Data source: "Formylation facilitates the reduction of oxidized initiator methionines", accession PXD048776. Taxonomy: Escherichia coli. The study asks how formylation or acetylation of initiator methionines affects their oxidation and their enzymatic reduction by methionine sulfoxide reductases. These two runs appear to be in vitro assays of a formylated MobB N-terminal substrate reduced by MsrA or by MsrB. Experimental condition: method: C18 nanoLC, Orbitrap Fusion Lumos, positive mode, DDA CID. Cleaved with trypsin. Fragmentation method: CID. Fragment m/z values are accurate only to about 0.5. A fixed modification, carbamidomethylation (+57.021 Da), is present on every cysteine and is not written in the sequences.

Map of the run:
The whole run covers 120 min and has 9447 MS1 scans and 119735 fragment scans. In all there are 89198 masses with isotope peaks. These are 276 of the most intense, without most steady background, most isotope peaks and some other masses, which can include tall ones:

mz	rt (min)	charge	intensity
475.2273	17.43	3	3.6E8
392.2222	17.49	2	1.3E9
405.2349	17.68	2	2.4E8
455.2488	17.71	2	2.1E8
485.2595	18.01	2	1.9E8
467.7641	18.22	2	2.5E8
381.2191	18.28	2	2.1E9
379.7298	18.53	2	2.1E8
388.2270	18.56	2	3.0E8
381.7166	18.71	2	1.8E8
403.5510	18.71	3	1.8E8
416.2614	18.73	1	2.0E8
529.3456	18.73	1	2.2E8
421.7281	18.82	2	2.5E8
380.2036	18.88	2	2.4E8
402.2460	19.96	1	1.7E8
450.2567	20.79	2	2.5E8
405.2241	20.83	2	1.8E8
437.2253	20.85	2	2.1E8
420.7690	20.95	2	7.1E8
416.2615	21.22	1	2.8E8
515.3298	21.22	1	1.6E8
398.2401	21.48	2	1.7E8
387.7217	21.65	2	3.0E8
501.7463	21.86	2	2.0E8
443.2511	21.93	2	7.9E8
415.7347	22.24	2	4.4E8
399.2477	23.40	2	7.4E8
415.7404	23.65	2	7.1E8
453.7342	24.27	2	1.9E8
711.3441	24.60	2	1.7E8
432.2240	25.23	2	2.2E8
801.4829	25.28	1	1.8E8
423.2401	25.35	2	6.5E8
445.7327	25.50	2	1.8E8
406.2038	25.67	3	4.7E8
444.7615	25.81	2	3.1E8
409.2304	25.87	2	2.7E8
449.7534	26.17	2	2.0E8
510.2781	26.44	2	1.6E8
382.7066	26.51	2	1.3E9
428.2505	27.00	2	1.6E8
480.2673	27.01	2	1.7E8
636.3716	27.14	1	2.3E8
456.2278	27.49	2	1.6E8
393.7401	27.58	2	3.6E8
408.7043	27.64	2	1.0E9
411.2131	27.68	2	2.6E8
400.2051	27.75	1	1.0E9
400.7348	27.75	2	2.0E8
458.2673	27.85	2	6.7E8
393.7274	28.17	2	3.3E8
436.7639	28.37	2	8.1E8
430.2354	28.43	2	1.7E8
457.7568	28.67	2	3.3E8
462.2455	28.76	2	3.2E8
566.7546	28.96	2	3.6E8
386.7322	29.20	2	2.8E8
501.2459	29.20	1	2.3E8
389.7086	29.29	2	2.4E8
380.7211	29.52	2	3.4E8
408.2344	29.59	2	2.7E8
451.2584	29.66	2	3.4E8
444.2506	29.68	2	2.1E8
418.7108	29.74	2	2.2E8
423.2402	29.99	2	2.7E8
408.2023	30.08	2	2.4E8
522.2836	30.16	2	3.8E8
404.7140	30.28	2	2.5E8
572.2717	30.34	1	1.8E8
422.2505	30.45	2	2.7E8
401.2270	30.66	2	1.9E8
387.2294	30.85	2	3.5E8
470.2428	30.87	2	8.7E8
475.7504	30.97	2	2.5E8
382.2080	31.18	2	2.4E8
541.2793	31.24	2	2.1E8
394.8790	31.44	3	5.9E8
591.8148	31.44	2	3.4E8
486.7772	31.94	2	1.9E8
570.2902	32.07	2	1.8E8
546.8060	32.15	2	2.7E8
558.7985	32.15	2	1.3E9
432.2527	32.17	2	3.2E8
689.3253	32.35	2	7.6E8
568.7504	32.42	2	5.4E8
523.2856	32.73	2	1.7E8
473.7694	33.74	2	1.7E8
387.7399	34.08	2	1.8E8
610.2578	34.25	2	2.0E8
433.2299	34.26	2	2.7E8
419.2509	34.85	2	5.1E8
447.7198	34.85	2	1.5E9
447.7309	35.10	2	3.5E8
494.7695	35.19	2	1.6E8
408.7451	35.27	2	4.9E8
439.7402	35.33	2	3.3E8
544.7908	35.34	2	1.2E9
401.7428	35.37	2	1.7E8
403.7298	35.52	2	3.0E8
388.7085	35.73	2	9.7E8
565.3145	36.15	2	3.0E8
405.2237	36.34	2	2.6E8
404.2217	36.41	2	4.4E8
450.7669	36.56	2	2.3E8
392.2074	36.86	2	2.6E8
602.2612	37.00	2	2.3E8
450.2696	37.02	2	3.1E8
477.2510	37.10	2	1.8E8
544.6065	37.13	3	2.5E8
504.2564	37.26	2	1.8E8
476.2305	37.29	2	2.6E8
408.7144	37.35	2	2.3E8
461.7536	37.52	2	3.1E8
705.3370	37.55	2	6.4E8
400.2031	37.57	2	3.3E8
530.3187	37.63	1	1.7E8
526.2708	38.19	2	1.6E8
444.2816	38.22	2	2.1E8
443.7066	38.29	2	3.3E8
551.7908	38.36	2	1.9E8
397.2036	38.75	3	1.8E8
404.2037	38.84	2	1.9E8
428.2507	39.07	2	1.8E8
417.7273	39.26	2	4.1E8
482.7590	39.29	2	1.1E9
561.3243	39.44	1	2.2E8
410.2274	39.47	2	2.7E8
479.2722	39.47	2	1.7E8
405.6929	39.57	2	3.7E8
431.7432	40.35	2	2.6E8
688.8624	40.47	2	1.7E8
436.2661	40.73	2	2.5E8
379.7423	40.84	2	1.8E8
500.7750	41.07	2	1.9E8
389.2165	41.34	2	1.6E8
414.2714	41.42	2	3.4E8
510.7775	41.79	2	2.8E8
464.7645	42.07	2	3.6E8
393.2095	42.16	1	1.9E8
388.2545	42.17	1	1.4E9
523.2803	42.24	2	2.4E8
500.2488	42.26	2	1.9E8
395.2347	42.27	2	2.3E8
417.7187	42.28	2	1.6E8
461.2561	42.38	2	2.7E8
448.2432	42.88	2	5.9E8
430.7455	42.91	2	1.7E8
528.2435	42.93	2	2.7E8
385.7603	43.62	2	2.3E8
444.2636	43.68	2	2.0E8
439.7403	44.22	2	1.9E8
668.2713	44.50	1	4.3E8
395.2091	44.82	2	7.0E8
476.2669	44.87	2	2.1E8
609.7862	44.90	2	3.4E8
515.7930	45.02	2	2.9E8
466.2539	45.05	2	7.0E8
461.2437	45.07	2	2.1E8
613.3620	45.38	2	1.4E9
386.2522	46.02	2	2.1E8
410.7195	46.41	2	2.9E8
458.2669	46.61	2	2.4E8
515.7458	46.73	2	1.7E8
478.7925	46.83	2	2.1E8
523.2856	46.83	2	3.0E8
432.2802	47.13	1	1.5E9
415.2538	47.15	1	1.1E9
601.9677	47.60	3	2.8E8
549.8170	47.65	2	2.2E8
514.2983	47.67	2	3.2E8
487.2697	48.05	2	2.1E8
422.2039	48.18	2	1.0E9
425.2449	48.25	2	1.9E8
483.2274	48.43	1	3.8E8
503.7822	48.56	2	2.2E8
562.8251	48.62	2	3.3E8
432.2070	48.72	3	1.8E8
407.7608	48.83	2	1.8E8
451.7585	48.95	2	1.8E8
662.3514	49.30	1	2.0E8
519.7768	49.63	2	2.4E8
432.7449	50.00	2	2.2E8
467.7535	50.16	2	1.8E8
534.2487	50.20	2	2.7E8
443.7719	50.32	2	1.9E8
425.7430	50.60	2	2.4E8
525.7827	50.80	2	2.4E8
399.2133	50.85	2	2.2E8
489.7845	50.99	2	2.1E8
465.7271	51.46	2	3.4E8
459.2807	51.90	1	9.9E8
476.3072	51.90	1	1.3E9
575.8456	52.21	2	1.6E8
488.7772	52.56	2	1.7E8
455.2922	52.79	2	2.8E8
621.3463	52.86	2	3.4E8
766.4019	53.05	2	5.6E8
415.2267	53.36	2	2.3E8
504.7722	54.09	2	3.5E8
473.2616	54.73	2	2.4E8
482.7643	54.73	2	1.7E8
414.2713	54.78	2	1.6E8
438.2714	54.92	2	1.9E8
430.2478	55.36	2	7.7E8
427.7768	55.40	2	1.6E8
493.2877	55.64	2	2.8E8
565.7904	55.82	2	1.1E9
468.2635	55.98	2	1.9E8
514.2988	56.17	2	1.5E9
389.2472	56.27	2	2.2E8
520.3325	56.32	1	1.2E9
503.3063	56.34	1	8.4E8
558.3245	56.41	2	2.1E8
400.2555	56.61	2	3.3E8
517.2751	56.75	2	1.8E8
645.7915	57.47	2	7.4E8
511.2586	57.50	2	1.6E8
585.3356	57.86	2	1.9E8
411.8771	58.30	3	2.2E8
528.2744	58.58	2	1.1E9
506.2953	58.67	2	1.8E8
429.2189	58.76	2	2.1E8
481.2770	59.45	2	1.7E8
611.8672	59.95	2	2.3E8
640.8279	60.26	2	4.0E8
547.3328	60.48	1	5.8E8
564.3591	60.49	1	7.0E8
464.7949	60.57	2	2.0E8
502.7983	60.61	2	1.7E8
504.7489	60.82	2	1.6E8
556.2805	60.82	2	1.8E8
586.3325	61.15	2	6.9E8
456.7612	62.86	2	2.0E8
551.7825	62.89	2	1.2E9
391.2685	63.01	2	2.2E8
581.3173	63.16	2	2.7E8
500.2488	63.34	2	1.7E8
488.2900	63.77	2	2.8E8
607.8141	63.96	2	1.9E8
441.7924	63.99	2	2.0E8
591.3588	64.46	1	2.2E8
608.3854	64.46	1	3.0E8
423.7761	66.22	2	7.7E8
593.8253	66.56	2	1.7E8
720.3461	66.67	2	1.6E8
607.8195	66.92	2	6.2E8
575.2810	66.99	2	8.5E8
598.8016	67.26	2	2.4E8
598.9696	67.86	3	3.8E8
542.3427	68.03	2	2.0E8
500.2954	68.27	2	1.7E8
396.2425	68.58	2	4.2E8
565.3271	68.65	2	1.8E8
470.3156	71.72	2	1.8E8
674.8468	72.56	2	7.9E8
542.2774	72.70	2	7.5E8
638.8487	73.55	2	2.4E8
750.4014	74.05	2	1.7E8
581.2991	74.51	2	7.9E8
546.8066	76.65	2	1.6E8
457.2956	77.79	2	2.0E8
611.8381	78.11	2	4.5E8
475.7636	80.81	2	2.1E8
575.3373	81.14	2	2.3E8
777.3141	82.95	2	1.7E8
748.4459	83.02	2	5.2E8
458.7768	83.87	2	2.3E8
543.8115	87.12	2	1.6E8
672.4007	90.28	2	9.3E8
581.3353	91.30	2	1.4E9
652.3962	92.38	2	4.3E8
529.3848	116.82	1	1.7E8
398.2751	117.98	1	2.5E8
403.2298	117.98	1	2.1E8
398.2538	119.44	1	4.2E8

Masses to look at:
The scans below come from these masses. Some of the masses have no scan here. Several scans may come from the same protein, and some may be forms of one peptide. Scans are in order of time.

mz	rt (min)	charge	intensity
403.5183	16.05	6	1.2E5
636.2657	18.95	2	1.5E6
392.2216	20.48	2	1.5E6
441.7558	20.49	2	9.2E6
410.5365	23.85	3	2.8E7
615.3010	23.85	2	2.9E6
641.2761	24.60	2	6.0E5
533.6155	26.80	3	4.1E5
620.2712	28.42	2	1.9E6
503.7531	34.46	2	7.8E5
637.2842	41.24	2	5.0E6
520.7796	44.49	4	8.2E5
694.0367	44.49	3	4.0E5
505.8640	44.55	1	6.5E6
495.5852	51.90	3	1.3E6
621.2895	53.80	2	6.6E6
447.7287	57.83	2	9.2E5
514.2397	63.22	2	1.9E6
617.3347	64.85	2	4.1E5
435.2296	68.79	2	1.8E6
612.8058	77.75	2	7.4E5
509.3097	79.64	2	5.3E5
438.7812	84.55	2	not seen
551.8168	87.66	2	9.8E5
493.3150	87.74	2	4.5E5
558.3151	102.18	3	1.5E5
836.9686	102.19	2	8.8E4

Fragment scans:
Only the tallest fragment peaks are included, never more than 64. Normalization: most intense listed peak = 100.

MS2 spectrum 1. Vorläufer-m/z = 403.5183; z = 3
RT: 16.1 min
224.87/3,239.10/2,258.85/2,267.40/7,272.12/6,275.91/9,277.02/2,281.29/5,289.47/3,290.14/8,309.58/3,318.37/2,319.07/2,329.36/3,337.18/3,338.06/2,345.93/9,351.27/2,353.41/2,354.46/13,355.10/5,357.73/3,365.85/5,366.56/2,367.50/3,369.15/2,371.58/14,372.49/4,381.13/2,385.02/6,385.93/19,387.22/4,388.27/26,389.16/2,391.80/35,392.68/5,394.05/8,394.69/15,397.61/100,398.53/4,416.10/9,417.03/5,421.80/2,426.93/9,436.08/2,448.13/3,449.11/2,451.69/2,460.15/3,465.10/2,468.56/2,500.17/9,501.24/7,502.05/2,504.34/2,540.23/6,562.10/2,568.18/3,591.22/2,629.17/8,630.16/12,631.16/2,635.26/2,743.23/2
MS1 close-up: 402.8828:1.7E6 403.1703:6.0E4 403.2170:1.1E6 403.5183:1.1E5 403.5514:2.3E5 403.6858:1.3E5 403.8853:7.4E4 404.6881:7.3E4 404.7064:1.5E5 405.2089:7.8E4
Possible sequences:
#1 QCSAMPMLNR isolated at M+1, 95%
From: Putative esterase YheT (yheT, P45524)
Peaks accounted for:
ion	m/z
y5	630.16
b7-H2O²⁺	394.69
precursor-H2O³⁺	397.61
y5 isotope	631.16

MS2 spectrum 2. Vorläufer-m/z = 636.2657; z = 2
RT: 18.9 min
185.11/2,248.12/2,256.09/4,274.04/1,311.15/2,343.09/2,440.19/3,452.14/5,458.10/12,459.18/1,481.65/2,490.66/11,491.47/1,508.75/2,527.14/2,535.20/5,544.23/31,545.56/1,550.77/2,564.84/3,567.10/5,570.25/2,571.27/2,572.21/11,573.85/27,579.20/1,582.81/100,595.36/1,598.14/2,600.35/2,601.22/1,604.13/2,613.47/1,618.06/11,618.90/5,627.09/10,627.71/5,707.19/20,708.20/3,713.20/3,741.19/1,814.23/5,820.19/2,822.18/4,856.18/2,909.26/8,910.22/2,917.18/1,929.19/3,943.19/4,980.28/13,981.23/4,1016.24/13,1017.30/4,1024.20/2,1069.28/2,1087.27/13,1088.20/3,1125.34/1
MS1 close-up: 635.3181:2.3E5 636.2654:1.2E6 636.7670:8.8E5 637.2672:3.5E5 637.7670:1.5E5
Possible sequences:
#1 AIASDCADGM[Dioxidation]TK, 85%
From: Dihydrolipoyl dehydrogenase (lpdA, P0A9P2)
Peaks accounted for:
ion	m/z
y2	248.12
y7	814.23
y8	929.19
y9	1016.24
y9²⁺	508.75
y10	1087.27
y10²⁺	544.23
b3	256.09
b4	343.09
b5	458.10
b6	618.06
b10	1024.20
b11	1125.34
y10-H2O	1069.28
b5-H2O	440.19
precursor-H2O²⁺	627.09
b5 isotope	459.18
b6 isotope	618.90
y9 isotope	1017.30
y10 isotope	1088.20

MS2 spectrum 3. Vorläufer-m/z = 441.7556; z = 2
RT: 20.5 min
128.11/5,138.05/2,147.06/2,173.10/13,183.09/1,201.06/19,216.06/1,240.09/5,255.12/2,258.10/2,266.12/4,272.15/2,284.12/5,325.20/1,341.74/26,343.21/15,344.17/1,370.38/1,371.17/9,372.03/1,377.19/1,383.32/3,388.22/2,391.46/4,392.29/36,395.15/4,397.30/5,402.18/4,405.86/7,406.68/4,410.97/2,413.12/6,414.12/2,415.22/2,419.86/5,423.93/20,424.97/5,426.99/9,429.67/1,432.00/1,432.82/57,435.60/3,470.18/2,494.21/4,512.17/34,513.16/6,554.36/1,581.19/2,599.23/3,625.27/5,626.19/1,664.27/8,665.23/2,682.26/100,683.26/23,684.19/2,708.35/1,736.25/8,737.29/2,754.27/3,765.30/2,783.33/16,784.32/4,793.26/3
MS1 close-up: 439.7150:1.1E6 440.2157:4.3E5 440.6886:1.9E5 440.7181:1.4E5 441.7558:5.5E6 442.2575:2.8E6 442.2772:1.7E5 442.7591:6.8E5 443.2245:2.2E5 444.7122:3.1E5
Possible sequences:
#1 VTGIVEHK, 99%
From: Bifunctional protein GlmU (glmU, P0ACC8)
Peaks accounted for:
ion	m/z
y1	147.06
y2	284.12
y3	413.12
y4	512.17
y5	625.27
y6	682.26
y6²⁺	341.74
y7	783.33
y7²⁺	392.29
b2	201.06
b3	258.10
b4	371.17
b5	470.18
b6	599.23
b7	736.25
y2-H2O	266.12
y3-H2O	395.15
y4-H2O	494.21
y6-H2O	664.27
b3-H2O	240.09
b6-H2O	581.19
a2	173.10
a4	343.21
precursor-H2O²⁺	432.82
b4 isotope	372.03
y3 isotope	414.12
y4 isotope	513.16
y5 isotope	626.19
y6 isotope	683.26
b7 isotope	737.29
y7 isotope	784.32

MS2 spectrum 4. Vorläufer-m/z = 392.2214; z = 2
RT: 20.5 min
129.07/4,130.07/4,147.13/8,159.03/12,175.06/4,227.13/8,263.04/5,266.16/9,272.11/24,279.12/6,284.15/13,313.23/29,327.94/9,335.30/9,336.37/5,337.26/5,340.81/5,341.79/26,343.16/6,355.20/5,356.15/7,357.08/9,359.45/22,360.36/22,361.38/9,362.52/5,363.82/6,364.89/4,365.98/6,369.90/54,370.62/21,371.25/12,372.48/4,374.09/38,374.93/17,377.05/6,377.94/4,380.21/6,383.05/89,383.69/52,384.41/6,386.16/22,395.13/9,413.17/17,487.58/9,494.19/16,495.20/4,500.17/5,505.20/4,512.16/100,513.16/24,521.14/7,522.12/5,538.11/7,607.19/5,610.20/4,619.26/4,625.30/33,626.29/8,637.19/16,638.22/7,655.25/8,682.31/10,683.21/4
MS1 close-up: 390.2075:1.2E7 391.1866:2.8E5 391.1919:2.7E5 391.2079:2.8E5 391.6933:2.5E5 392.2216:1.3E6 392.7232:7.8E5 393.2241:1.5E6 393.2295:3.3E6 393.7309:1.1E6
Against scan 3, this peptide measures about 99.07 Da lighter. The two peak together, so the shorter may have broken off the longer in the ion source. Recurring here: scan 3's y1, y2, y3, y4, y5, y6 and y6²⁺. Shifted by that mass: that scan's b3 to 159.03 (b2 here), b4 to 272.11 (b3 here), b5 to 371.25 (b4 here), b6 to 500.17 (b5 here), b7 to 637.19 (b6 here).
Possible sequences:
#1 TGIVEHK, 99%
From: Bifunctional protein GlmU (glmU, P0ACC8)
Peaks accounted for:
ion	m/z
y1	147.13
y2	284.15
y3	413.17
y4	512.16
y5	625.30
y5²⁺	313.23
y6	682.31
y6²⁺	341.79
b2	159.03
b3	272.11
b4	371.25
b5	500.17
b6	637.19
y1-H2O	129.07
y1-NH3	130.07
y2-H2O	266.16
y3-H2O	395.13
y4-H2O	494.19
b6-H2O	619.26
a4	343.16
precursor-H2O²⁺	383.05
y4 isotope	513.16
y5 isotope	626.29
b6 isotope	638.22
y6 isotope	683.21

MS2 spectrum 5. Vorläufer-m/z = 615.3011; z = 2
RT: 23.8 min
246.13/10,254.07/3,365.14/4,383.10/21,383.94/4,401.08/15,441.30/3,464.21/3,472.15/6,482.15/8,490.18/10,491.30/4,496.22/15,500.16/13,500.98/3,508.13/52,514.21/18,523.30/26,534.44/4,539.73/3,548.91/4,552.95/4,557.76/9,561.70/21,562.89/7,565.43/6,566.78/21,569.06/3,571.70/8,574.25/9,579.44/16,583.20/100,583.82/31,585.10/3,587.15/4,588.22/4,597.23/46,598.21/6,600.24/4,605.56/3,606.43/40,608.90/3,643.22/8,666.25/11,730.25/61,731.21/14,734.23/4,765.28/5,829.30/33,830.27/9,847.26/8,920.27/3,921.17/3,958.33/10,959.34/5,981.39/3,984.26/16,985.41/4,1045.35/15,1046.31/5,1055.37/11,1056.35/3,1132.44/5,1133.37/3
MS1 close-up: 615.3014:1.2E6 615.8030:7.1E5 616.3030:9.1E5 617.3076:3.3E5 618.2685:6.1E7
Possible sequences:
#1 PSSEVSM[Oxidation]IHAR, 99%
From: Osmotically-inducible putative lipoprotein OsmE (osmE, P0ADB2)
Peaks accounted for:
ion	m/z
y2	246.13
y3	383.10
y4	496.22
y5	643.22
y6	730.25
y7	829.30
y8	958.33
y9	1045.35
y9²⁺	523.30
y10	1132.44
y10²⁺	566.78
b4	401.08
b5	500.16
b6	587.15
b7	734.23
b8	847.26
b9	984.26
b10	1055.37
y3-H2O	365.14
y9-H2O²⁺	514.21
y10-H2O²⁺	557.76
b3-H2O	254.07
b5-H2O	482.15
b6-H2O	569.06
a5	472.15
precursor-H2O²⁺	606.43
y3 isotope	383.94
b5 isotope	500.98
y6 isotope	731.21
y7 isotope	830.27
y8 isotope	959.34
b9 isotope	985.41
y9 isotope	1046.31
b10 isotope	1056.35
y10 isotope	1133.37

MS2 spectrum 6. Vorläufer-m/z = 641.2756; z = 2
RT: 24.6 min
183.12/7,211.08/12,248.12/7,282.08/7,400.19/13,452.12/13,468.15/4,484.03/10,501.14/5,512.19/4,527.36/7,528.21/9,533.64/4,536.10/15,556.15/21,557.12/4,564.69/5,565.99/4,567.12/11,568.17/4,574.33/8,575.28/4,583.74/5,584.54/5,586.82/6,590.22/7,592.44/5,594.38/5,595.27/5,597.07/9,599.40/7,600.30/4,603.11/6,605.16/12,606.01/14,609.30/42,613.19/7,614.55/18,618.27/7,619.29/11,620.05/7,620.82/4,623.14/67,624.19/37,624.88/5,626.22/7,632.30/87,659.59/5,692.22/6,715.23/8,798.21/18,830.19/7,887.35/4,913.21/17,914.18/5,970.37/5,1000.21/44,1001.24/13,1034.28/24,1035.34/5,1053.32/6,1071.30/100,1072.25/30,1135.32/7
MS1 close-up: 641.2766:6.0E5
Against scan 2, the neutral mass is about 10.02 Da heavier. The peaks in common include that scan's y2. Moved by the same mass: scan 2's b10 to 1034.28, b11 to 1135.32.
Possible sequences:
#1 [Delta:H(2)C(2)]-AIASDCADGM[Oxidation]TK, 65%
From: Dihydrolipoyl dehydrogenase (lpdA, P0A9P2), if the peptide is right
Peaks accounted for:
ion	m/z
y2	248.12
y4	452.12
y5	567.12
y7	798.21
y8	913.21
y9	1000.21
y10	1071.30
y10²⁺	536.10
b2	211.08
b3	282.08
b5	484.03
b7	715.23
b8	830.19
b9	887.35
b10	1034.28
b11	1135.32
y10-H2O	1053.32
b6-H2O	626.22
a2	183.12
precursor-H2O²⁺	632.30
y5 isotope	568.17
y8 isotope	914.18
y9 isotope	1001.24
b10 isotope	1035.34
y10 isotope	1072.25

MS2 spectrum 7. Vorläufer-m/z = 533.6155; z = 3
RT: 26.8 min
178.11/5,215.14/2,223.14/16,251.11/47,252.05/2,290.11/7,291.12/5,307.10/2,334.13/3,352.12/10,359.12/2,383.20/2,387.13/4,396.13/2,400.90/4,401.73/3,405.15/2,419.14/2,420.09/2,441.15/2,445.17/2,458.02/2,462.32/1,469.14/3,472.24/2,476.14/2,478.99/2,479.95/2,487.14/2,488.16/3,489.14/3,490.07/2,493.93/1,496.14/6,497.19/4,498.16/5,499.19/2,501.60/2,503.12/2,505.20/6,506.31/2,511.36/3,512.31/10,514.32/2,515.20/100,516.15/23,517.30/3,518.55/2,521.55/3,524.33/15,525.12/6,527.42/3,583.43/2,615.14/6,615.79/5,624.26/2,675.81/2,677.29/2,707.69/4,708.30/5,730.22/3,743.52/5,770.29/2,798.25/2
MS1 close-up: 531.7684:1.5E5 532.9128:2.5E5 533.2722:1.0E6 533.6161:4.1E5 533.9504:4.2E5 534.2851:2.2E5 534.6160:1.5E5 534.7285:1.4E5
Possible sequences:
#1 IAGKPSSEVSM[Oxidation]IHAR, 85%
From: Osmotically-inducible putative lipoprotein OsmE (osmE, P0ADB2)
Peaks accounted for:
ion	m/z
y3	383.20
y6	730.22
y8²⁺	479.95
y14²⁺	743.52
b4-H2O	352.12

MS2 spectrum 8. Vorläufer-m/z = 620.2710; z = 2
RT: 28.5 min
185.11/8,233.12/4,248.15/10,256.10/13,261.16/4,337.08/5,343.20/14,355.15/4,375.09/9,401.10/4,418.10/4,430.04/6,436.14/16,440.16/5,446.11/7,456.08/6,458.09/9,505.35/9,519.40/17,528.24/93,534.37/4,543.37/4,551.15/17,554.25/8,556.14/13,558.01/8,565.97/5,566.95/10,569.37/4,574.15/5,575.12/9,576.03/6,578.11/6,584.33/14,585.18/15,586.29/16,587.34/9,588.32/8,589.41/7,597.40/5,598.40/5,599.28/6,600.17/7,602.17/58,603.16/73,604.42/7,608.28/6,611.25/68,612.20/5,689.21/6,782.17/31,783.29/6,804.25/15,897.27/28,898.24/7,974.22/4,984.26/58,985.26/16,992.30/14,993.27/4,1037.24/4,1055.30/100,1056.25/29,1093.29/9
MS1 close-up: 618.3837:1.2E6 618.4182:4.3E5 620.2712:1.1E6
Against scan 2, this peptide measures about 31.99 Da lighter. Recurring here: scan 2's b3, b4, b5 and y2. Shifted by that mass: scan 2's b10 to 992.30, b11 to 1093.29, y7 to 782.17, y8 to 897.27, y9 to 984.26.
Possible sequences:
#1 AIASDCADGMTK, 99%
From: Dihydrolipoyl dehydrogenase (lpdA, P0A9P2)
Peaks accounted for:
ion	m/z
y2	248.15
y4	436.14
y5	551.15
y7	782.17
y8	897.27
y9	984.26
y10	1055.30
y10²⁺	528.24
y11²⁺	585.18
b2	185.11
b3	256.10
b4	343.20
b5	458.09
b7	689.21
b8	804.25
b10	992.30
b11	1093.29
y4-H2O	418.10
y10-H2O	1037.24
b5-H2O	440.16
b6-H2O	600.17
b10-H2O	974.22
precursor-H2O²⁺	611.25
y7 isotope	783.29
y8 isotope	898.24
y9 isotope	985.26
b10 isotope	993.27
y10 isotope	1056.25

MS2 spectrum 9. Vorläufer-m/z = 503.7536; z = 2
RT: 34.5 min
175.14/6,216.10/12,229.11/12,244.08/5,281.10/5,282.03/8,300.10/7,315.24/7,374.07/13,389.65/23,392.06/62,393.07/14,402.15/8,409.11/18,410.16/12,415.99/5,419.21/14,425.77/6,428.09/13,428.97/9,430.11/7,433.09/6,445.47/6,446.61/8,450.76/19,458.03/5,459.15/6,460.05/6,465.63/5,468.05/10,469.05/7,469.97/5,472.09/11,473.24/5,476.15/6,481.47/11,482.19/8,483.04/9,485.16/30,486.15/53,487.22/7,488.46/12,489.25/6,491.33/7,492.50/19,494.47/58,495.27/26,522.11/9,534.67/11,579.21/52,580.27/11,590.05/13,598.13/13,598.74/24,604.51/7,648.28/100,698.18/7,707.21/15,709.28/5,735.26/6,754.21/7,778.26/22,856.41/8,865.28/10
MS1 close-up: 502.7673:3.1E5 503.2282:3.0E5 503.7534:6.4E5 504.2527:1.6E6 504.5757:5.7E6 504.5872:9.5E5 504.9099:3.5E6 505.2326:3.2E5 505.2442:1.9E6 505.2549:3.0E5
Possible sequences:
#1 LDAQGIM[Dioxidation]AR, 85%
From: N-methyl-L-tryptophan oxidase (solA, P40874)
Peaks accounted for:
ion	m/z
y1	175.14
y3	409.11
y4	522.11
y5	579.21
y6	707.21
y7	778.26
y7²⁺	389.65
b2	229.11
b3	300.10
b4	428.09
b5	485.16
b6	598.13
y3-NH3	392.06
b3-H2O	282.03
b5-NH3	468.05
precursor-H2O²⁺	494.47
y3-NH3 isotope	393.07

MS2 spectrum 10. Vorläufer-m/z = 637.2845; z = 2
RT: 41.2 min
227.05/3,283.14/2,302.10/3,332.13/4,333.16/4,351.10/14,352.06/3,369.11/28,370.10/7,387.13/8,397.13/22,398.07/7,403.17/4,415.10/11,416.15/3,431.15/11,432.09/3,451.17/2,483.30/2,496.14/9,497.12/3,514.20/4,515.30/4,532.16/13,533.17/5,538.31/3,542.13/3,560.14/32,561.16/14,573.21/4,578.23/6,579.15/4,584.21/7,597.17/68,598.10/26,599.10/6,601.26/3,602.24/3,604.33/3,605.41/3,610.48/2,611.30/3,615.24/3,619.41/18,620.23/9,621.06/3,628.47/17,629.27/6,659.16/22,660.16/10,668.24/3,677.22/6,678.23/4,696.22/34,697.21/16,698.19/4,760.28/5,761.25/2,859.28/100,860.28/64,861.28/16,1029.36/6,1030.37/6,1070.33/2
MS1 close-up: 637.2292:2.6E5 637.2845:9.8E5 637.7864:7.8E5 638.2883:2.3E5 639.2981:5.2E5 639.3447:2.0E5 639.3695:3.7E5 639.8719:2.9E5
Possible sequences:
#1 EDGIYVTM[Dioxidation]EGK, 90%
From: Dihydrolipoyl dehydrogenase (lpdA, P0A9P2)
Peaks accounted for:
ion	m/z
y4	496.14
y5	597.17
y6	696.22
y7	859.28
y9	1029.36
y9²⁺	515.30
b3	302.10
b4	415.10
b5	578.23
b6	677.22
b9	1070.33
b2-H2O	227.05
b4-H2O	397.13
b5-H2O	560.14
b6-H2O	659.16
b7-H2O	760.28
a4	387.13
precursor-H2O²⁺	628.47
b4 isotope	416.15
y4 isotope	497.12
b5-H2O isotope	561.16
y5 isotope	598.10
b6-H2O isotope	660.16
y6 isotope	697.21
b7-H2O isotope	761.25
y7 isotope	860.28

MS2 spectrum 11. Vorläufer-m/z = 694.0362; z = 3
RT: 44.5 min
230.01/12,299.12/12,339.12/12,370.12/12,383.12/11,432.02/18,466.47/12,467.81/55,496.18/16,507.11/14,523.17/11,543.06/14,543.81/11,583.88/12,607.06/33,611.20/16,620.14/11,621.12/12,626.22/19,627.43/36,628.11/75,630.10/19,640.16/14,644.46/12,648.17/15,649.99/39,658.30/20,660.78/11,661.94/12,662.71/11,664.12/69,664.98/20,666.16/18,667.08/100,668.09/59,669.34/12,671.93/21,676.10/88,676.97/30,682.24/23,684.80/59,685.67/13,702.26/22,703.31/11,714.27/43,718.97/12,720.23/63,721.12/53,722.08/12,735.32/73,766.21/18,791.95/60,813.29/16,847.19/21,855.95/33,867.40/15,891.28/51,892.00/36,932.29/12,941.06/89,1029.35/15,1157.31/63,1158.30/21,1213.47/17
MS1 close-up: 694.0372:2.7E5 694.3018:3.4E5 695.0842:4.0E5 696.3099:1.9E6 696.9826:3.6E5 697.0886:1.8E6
Possible sequences:
#1 AQVAQIAGKPSSEVSMIHAR, 99%
From: Osmotically-inducible putative lipoprotein OsmE (osmE, P0ADB2)
Peaks accounted for:
ion	m/z
y3	383.12
y4	496.18
y5	627.43
y6	714.27
y7	813.29
y9	1029.35
y11	1213.47
y11²⁺	607.06
y14²⁺	735.32
y15²⁺	791.95
y16²⁺	855.95
y17²⁺	891.28
y18²⁺	941.06
b3	299.12
b4	370.12
b6	611.20
b7	682.24
b9	867.40

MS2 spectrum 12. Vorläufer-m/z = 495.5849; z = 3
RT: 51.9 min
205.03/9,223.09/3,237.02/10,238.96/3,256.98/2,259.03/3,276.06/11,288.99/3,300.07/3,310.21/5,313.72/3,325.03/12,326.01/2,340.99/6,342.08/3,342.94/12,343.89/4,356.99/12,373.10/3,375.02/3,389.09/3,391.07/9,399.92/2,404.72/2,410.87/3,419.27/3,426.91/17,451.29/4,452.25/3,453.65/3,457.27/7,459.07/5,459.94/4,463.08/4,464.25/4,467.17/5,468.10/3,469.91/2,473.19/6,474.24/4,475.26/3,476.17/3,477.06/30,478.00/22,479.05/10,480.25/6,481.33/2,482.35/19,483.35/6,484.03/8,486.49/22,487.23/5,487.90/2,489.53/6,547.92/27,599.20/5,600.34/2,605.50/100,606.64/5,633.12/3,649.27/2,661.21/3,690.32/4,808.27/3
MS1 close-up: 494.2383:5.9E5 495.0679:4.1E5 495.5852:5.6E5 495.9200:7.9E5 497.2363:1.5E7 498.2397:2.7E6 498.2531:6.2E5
Possible sequences:
#1 DCDIEPELKPIR, 70%
From: Peptidase T (pepT, P65804), if the peptide is right
Peaks accounted for:
ion	m/z
y7²⁺	426.91
y9²⁺	547.92
y10²⁺	605.50
b2	276.06
b3	391.07
b5	633.12
y8-H2O²⁺	482.35

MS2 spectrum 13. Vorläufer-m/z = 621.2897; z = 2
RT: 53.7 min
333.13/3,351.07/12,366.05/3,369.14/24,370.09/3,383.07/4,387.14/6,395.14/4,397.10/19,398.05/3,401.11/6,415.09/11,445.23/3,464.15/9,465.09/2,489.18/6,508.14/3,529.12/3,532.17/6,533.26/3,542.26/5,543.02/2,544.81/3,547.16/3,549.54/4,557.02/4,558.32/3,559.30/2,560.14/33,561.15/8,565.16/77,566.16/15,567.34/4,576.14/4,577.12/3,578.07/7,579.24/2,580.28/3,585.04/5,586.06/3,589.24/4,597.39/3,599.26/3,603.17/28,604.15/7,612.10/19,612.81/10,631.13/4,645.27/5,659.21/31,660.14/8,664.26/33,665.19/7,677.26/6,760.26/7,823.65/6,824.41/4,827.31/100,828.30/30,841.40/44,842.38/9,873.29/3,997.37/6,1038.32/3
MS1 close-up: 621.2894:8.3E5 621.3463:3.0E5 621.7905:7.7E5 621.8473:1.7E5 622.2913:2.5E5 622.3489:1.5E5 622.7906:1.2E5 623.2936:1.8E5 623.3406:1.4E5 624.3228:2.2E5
Against scan 10, this peptide measures about 31.99 Da lighter. Shared peaks include scan 10's b4, b5 and b6. Shifted by that mass: that scan's b9 to 1038.32, y4 to 464.15, y5 to 565.16, y6 to 664.26, y7 to 827.31.
Possible sequences:
#1 EDGIYVTMEGK, 99%
From: Dihydrolipoyl dehydrogenase (lpdA, P0A9P2)
Peaks accounted for:
ion	m/z
y3	333.13
y4	464.15
y5	565.16
y6	664.26
y7	827.31
y9	997.37
b4	415.09
b5	578.07
b6	677.26
b9	1038.32
y5-H2O	547.16
b4-H2O	397.10
b5-H2O	560.14
b6-H2O	659.21
b7-H2O	760.26
a4	387.14
precursor-H2O²⁺	612.10
b4-H2O isotope	398.05
y4 isotope	465.09
b5-H2O isotope	561.15
y5 isotope	566.16
b5 isotope	579.24
b6-H2O isotope	660.14
y6 isotope	665.19
y7 isotope	828.30

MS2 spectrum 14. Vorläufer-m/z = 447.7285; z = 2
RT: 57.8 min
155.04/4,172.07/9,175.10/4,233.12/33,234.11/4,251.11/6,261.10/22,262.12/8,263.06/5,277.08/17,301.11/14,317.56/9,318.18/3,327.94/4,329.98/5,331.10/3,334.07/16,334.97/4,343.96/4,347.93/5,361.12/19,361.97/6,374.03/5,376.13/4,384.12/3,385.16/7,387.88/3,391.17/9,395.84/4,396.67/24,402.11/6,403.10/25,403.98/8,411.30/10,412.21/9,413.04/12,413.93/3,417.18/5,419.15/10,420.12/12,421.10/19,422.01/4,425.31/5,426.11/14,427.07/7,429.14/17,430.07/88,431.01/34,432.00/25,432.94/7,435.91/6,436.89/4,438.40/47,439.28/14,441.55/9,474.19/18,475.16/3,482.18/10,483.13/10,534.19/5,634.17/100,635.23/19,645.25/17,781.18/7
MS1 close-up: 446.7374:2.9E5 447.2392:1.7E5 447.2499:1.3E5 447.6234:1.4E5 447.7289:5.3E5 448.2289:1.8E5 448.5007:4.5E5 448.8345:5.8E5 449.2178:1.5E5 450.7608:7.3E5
Possible sequences:
#1 LFCLGER, 98%
From: Putative glutamine amidotransferase YafJ (yafJ, Q47147)
Peaks accounted for:
ion	m/z
y1	175.10
y3	361.12
y4	474.19
y5	634.17
y5²⁺	317.56
y6²⁺	391.17
b2	261.10
b3	421.10
b4	534.19
b3-H2O	403.10
a2	233.12
precursor-H2O²⁺	438.40
y3 isotope	361.97
b3-H2O isotope	403.98
b3 isotope	422.01
y4 isotope	475.16
y5 isotope	635.23

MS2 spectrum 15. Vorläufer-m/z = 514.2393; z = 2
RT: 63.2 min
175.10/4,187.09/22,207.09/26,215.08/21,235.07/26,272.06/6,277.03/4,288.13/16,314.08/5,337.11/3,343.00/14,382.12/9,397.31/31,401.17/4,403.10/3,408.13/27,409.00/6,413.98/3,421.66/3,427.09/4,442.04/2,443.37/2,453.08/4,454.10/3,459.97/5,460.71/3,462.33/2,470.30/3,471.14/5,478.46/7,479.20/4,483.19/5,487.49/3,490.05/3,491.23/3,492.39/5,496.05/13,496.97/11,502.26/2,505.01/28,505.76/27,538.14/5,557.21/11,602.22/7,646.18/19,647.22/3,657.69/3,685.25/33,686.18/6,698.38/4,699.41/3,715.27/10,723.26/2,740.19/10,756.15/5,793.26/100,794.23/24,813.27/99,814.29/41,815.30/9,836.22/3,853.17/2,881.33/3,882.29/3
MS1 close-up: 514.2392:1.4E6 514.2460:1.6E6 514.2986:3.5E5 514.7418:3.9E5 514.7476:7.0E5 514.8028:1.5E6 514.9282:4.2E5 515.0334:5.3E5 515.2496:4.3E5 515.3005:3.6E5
Possible sequences:
#1 DVGAFEFDK, 98%
From: Uncharacterized protein YtfK (ytfK, P0ADE2)
Peaks accounted for:
ion	m/z
y4	538.14
y5	685.25
y6	756.15
y7	813.27
b2	215.08
b3	272.06
b4	343.00
b5	490.05
b8	881.33
a2	187.09
precursor-H2O²⁺	505.01
y5 isotope	686.18
y7 isotope	814.29

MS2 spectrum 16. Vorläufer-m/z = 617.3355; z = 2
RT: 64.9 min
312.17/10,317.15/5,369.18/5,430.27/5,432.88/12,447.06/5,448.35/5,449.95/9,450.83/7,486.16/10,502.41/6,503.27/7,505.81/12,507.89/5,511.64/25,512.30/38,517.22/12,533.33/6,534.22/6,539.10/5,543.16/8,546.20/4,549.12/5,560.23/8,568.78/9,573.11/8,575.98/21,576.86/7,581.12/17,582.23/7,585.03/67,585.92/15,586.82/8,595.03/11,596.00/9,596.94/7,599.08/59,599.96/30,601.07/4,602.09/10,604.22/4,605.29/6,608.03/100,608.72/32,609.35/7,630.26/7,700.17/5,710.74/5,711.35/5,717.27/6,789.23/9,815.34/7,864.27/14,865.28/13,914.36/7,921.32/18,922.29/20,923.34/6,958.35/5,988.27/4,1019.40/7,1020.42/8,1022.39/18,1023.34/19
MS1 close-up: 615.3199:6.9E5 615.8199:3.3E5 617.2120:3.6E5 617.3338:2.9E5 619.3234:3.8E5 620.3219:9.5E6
Possible sequences:
#1 GVM[Dioxidation]VNALSLAAR, 85%
From: Peptidase T (pepT, P65804)
Peaks accounted for:
ion	m/z
y3	317.15
y4	430.27
y5	517.22
y6	630.26
y8	815.34
b5	533.33
b6	604.22
b7	717.27
precursor-H2O²⁺	608.03

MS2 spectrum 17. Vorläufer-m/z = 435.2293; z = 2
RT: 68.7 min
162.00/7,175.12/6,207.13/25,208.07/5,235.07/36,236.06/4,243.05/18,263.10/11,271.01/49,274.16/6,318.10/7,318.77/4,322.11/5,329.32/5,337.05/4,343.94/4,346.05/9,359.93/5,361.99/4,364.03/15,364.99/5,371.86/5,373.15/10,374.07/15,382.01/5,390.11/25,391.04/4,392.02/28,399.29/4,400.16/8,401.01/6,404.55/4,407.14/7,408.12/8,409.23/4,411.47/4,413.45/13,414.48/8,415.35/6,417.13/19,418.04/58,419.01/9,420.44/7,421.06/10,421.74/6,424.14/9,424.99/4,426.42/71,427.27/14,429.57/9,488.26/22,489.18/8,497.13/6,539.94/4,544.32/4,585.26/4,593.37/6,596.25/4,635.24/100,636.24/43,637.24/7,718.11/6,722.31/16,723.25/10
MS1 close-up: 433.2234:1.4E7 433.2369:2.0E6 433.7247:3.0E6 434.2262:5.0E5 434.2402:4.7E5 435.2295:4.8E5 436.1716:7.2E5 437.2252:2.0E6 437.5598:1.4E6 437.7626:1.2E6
Possible sequences:
#1 FSFDVVR, 99%
From: Inner membrane protein YecN (yecN, P64515)
Peaks accounted for:
ion	m/z
y1	175.12
y2	274.16
y3	373.15
y4	488.26
y5	635.24
y6	722.31
b2	235.07
b4	497.13
b5	596.25
b3-H2O	364.03
a2	207.13
precursor-H2O²⁺	426.42
b3-H2O isotope	364.99
y4 isotope	489.18
y5 isotope	636.24

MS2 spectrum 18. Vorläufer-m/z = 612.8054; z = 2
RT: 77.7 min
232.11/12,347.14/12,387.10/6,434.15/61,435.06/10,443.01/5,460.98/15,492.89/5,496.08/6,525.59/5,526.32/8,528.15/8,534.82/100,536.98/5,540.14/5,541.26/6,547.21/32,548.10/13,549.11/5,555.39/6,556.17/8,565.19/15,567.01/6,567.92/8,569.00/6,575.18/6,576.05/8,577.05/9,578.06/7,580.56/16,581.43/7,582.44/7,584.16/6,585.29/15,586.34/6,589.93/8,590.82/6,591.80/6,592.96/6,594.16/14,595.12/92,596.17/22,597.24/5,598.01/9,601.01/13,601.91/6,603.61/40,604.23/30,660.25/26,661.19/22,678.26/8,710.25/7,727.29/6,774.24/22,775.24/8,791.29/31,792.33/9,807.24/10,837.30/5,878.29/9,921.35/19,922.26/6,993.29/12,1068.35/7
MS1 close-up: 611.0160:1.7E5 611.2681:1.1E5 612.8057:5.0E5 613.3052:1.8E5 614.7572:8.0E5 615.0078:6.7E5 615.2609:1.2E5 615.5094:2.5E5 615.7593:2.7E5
Possible sequences:
#1 GVFNM[Oxidation]LLSDGR, 99%
From: Putative glutamine amidotransferase YafJ (yafJ, Q47147)
Peaks accounted for:
ion	m/z
y2	232.11
y3	347.14
y4	434.15
y5	547.21
y7	807.24
y8	921.35
y9	1068.35
y9²⁺	534.82
b5	565.19
b6	678.26
b7	791.29
b8	878.29
b9	993.29
b7-NH3	774.24
y6 or b6-H2O	660.25
precursor-H2O²⁺	603.61
y4 isotope	435.06
b7-NH3 isotope	775.24
b7 isotope	792.33
y8 isotope	922.26

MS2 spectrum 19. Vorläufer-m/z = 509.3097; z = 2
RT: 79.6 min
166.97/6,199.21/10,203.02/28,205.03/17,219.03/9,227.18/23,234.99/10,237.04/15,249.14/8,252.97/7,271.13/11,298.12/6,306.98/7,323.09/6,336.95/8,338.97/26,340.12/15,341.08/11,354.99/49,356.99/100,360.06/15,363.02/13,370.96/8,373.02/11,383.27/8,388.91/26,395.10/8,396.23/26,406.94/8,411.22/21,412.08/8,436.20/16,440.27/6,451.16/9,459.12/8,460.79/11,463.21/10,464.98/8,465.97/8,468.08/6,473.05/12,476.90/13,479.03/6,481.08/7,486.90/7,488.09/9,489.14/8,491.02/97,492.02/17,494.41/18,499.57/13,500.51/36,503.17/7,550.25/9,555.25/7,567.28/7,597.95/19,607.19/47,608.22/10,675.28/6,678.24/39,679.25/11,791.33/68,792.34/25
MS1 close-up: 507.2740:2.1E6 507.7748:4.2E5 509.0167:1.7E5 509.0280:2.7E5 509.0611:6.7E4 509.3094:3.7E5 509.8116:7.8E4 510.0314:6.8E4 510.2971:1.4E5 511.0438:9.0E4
Possible sequences:
#1 LLLAGVM[Dioxidation]LR, 90%
From: Bifunctional protein GlmU (glmU, P0ACC8)
Peaks accounted for:
ion	m/z
y3	451.16
y4	550.25
y5	607.19
y6	678.24
y7	791.33
y7²⁺	396.23
b2	227.18
b3	340.12
b4	411.22
b5	468.08
b6	567.28
b3-NH3	323.09
a4	383.27
a5	440.27
precursor-H2O²⁺	500.51
b4 isotope	412.08
y5 isotope	608.22
y6 isotope	679.25
y7 isotope	792.34

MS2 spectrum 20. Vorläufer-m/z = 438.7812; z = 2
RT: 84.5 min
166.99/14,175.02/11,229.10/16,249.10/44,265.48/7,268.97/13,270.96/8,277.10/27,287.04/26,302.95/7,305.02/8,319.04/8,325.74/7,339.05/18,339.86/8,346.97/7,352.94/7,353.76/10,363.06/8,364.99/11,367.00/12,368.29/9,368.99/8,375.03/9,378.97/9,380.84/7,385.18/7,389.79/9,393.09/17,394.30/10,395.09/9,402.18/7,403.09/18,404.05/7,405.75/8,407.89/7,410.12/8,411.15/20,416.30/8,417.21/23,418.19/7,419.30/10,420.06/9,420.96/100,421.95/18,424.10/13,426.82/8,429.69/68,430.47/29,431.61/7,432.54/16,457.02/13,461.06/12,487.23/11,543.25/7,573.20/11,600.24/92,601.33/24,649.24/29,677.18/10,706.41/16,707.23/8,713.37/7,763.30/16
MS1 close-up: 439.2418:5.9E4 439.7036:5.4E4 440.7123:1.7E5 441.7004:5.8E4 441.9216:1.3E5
Possible sequences:
#1 YLLNLLK, 75%
From: Putative esterase YheT (yheT, P45524), if the peptide is right
Peaks accounted for:
ion	m/z
y5	600.24
b2	277.10
a2	249.10
y4 or b4-NH3	487.23
precursor-H2O²⁺	429.69
y5 isotope	601.33

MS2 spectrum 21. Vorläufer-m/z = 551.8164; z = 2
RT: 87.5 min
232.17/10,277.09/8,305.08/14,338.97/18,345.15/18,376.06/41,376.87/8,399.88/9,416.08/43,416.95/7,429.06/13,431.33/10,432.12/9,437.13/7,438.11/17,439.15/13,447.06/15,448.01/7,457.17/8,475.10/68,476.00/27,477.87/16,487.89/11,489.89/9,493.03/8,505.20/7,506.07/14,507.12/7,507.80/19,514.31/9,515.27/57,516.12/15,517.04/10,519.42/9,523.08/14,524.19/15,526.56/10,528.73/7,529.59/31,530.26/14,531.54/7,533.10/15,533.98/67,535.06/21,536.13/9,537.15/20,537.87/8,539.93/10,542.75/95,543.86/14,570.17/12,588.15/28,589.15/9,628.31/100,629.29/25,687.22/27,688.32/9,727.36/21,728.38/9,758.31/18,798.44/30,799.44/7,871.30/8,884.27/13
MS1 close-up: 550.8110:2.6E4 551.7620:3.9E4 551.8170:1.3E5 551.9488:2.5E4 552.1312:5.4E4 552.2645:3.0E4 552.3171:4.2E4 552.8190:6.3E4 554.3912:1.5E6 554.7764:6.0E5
Possible sequences:
#1 [Delta:H(2)C(2)]-YDAVLVAIGR, 85%
From: Dihydrolipoyl dehydrogenase (lpdA, P0A9P2)
Peaks accounted for:
ion	m/z
y2	232.17
y3	345.15
y4	416.08
y5	515.27
y6	628.31
y7	727.36
y8	798.44
y8²⁺	399.88
b2	305.08
b3	376.06
b4	475.10
b5	588.15
b6	687.22
b7	758.31
b8	871.30
b5-H2O	570.17
a2	277.09
a4	447.06
b4-H2O or y9²⁺	457.17
precursor-H2O²⁺	542.75
b3 isotope	376.87
y4 isotope	416.95
b4 isotope	476.00
y5 isotope	516.12
b5 isotope	589.15
y6 isotope	629.29
b6 isotope	688.32
y7 isotope	728.38
y8 isotope	799.44

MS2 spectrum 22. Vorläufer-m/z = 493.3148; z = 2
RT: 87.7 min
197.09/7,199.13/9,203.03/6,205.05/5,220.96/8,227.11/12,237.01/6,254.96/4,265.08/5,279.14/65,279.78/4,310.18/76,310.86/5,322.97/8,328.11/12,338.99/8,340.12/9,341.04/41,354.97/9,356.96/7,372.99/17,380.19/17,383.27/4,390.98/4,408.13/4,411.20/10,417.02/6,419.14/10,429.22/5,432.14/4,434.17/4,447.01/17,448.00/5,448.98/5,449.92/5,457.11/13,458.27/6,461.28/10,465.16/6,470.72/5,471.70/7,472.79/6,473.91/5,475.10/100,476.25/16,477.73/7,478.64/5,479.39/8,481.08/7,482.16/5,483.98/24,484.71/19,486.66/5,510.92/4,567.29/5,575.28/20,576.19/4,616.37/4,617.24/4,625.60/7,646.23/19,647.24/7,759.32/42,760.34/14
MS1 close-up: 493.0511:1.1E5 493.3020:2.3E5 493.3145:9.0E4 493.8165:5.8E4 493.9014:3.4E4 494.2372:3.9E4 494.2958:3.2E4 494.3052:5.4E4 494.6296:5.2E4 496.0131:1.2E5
Against scan 19, the neutral mass is about 31.99 Da lighter. The peaks in common include scan 19's b2, b3, b4 and b6. Moved by the same mass, divided by the ion's charge: that scan's y3 to 419.14, y5 to 575.28, y6 to 646.23, y7 to 759.32, y7²⁺ to 380.19.
Possible sequences:
#1 LLLAGVMLR, 95%
From: Bifunctional protein GlmU (glmU, P0ACC8)
Peaks accounted for:
ion	m/z
y3	419.14
y5	575.28
y6	646.23
y7	759.32
y7²⁺	380.19
b2	227.11
b3	340.12
b4	411.20
b6	567.29
a2	199.13
y5 isotope	576.19
y6 isotope	647.24
y7 isotope	760.34

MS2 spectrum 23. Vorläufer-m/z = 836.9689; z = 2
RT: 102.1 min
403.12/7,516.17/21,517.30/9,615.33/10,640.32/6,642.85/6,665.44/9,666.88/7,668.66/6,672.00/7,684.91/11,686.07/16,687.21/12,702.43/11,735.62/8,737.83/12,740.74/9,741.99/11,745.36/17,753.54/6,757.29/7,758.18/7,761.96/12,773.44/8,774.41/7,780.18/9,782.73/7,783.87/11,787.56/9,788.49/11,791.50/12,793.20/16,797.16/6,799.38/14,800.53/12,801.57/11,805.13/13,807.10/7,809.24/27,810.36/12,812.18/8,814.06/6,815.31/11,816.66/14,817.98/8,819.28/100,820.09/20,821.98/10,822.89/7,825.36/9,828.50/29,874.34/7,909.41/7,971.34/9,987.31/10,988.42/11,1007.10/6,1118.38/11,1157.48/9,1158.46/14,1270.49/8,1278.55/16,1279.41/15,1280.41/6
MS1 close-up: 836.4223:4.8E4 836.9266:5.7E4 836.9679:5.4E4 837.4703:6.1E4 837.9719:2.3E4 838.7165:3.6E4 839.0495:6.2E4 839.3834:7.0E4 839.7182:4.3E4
Possible sequences:
#1 AGIAEIM[Oxidation]TALAVLQQK, 99%
From: Peptidase T (pepT, P65804)
Peaks accounted for:
ion	m/z
y3	403.12
y4	516.17
y5	615.33
y6	686.07
y7	799.38
y9	971.34
y10	1118.38
b7	702.43
b9	874.34
b10	987.31
b12	1157.48
b13	1270.49
y4 isotope	517.30

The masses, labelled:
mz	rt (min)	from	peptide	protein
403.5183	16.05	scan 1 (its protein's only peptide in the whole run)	QCSAMPMLNR isolated at M+1	yheT (rests on one peptide)
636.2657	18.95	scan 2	AIASDCADGM[Dioxidation]TK	lpdA
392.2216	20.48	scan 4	TGIVEHK	glmU
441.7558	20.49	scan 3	VTGIVEHK	glmU
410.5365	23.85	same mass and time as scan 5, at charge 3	PSSEVSM[Oxidation]IHAR	osmE
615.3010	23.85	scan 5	PSSEVSM[Oxidation]IHAR	osmE
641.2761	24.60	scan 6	[Delta:H(2)C(2)]-AIASDCADGM[Oxidation]TK (uncertain)	lpdA, if the peptide is right
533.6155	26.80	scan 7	IAGKPSSEVSM[Oxidation]IHAR	osmE
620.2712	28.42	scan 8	AIASDCADGMTK	lpdA
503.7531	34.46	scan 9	LDAQGIM[Dioxidation]AR	solA
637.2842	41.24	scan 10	EDGIYVTM[Dioxidation]EGK	lpdA
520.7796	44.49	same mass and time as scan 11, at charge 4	AQVAQIAGKPSSEVSMIHAR	osmE
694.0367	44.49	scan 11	AQVAQIAGKPSSEVSMIHAR	osmE
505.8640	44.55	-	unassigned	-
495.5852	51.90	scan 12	DCDIEPELKPIR (uncertain)	pepT, if the peptide is right
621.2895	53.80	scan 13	EDGIYVTMEGK	lpdA
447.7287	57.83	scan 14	LFCLGER	yafJ
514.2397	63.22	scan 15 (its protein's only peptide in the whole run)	DVGAFEFDK	ytfK (rests on one peptide)
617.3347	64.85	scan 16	GVM[Dioxidation]VNALSLAAR	pepT
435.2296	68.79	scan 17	FSFDVVR	yecN
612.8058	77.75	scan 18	GVFNM[Oxidation]LLSDGR	yafJ
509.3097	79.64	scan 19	LLLAGVM[Dioxidation]LR	glmU
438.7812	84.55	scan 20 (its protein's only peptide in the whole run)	YLLNLLK (uncertain)	yheT, if the peptide is right (rests on one peptide)
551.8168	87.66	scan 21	[Delta:H(2)C(2)]-YDAVLVAIGR	lpdA
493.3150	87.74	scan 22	LLLAGVMLR	glmU
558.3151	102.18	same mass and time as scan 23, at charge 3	AGIAEIM[Oxidation]TALAVLQQK	pepT
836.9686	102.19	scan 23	AGIAEIM[Oxidation]TALAVLQQK	pepT

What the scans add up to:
- Scans 2, 8, 10, 13 and 21: 3 peptides of Dihydrolipoyl dehydrogenase (lpdA, P0A9P2). These scans cover residues 245-255, 264-273 and 387-398 of its 474 residues. Scan 6 may belong here too.
- Scans 3, 4, 19 and 22: 3 peptides of Bifunctional protein GlmU (glmU, P0ACC8). These scans cover residues 149-156 and 247-255 of its 456 residues.
- Scans 5, 7 and 11: 3 peptides of Osmotically-inducible putative lipoprotein OsmE (osmE, P0ADB2). These scans cover residues 46-65 of its 112 residues.
- Scans 14 and 18: 2 peptides of Putative glutamine amidotransferase YafJ (yafJ, Q47147). These scans cover residues 170-180 and 247-253 of its 255 residues.
- Scans 16 and 23: 2 peptides of Peptidase T (pepT, P65804). These scans cover residues 143-158 and 229-240 of its 408 residues. Scan 12 may belong here too.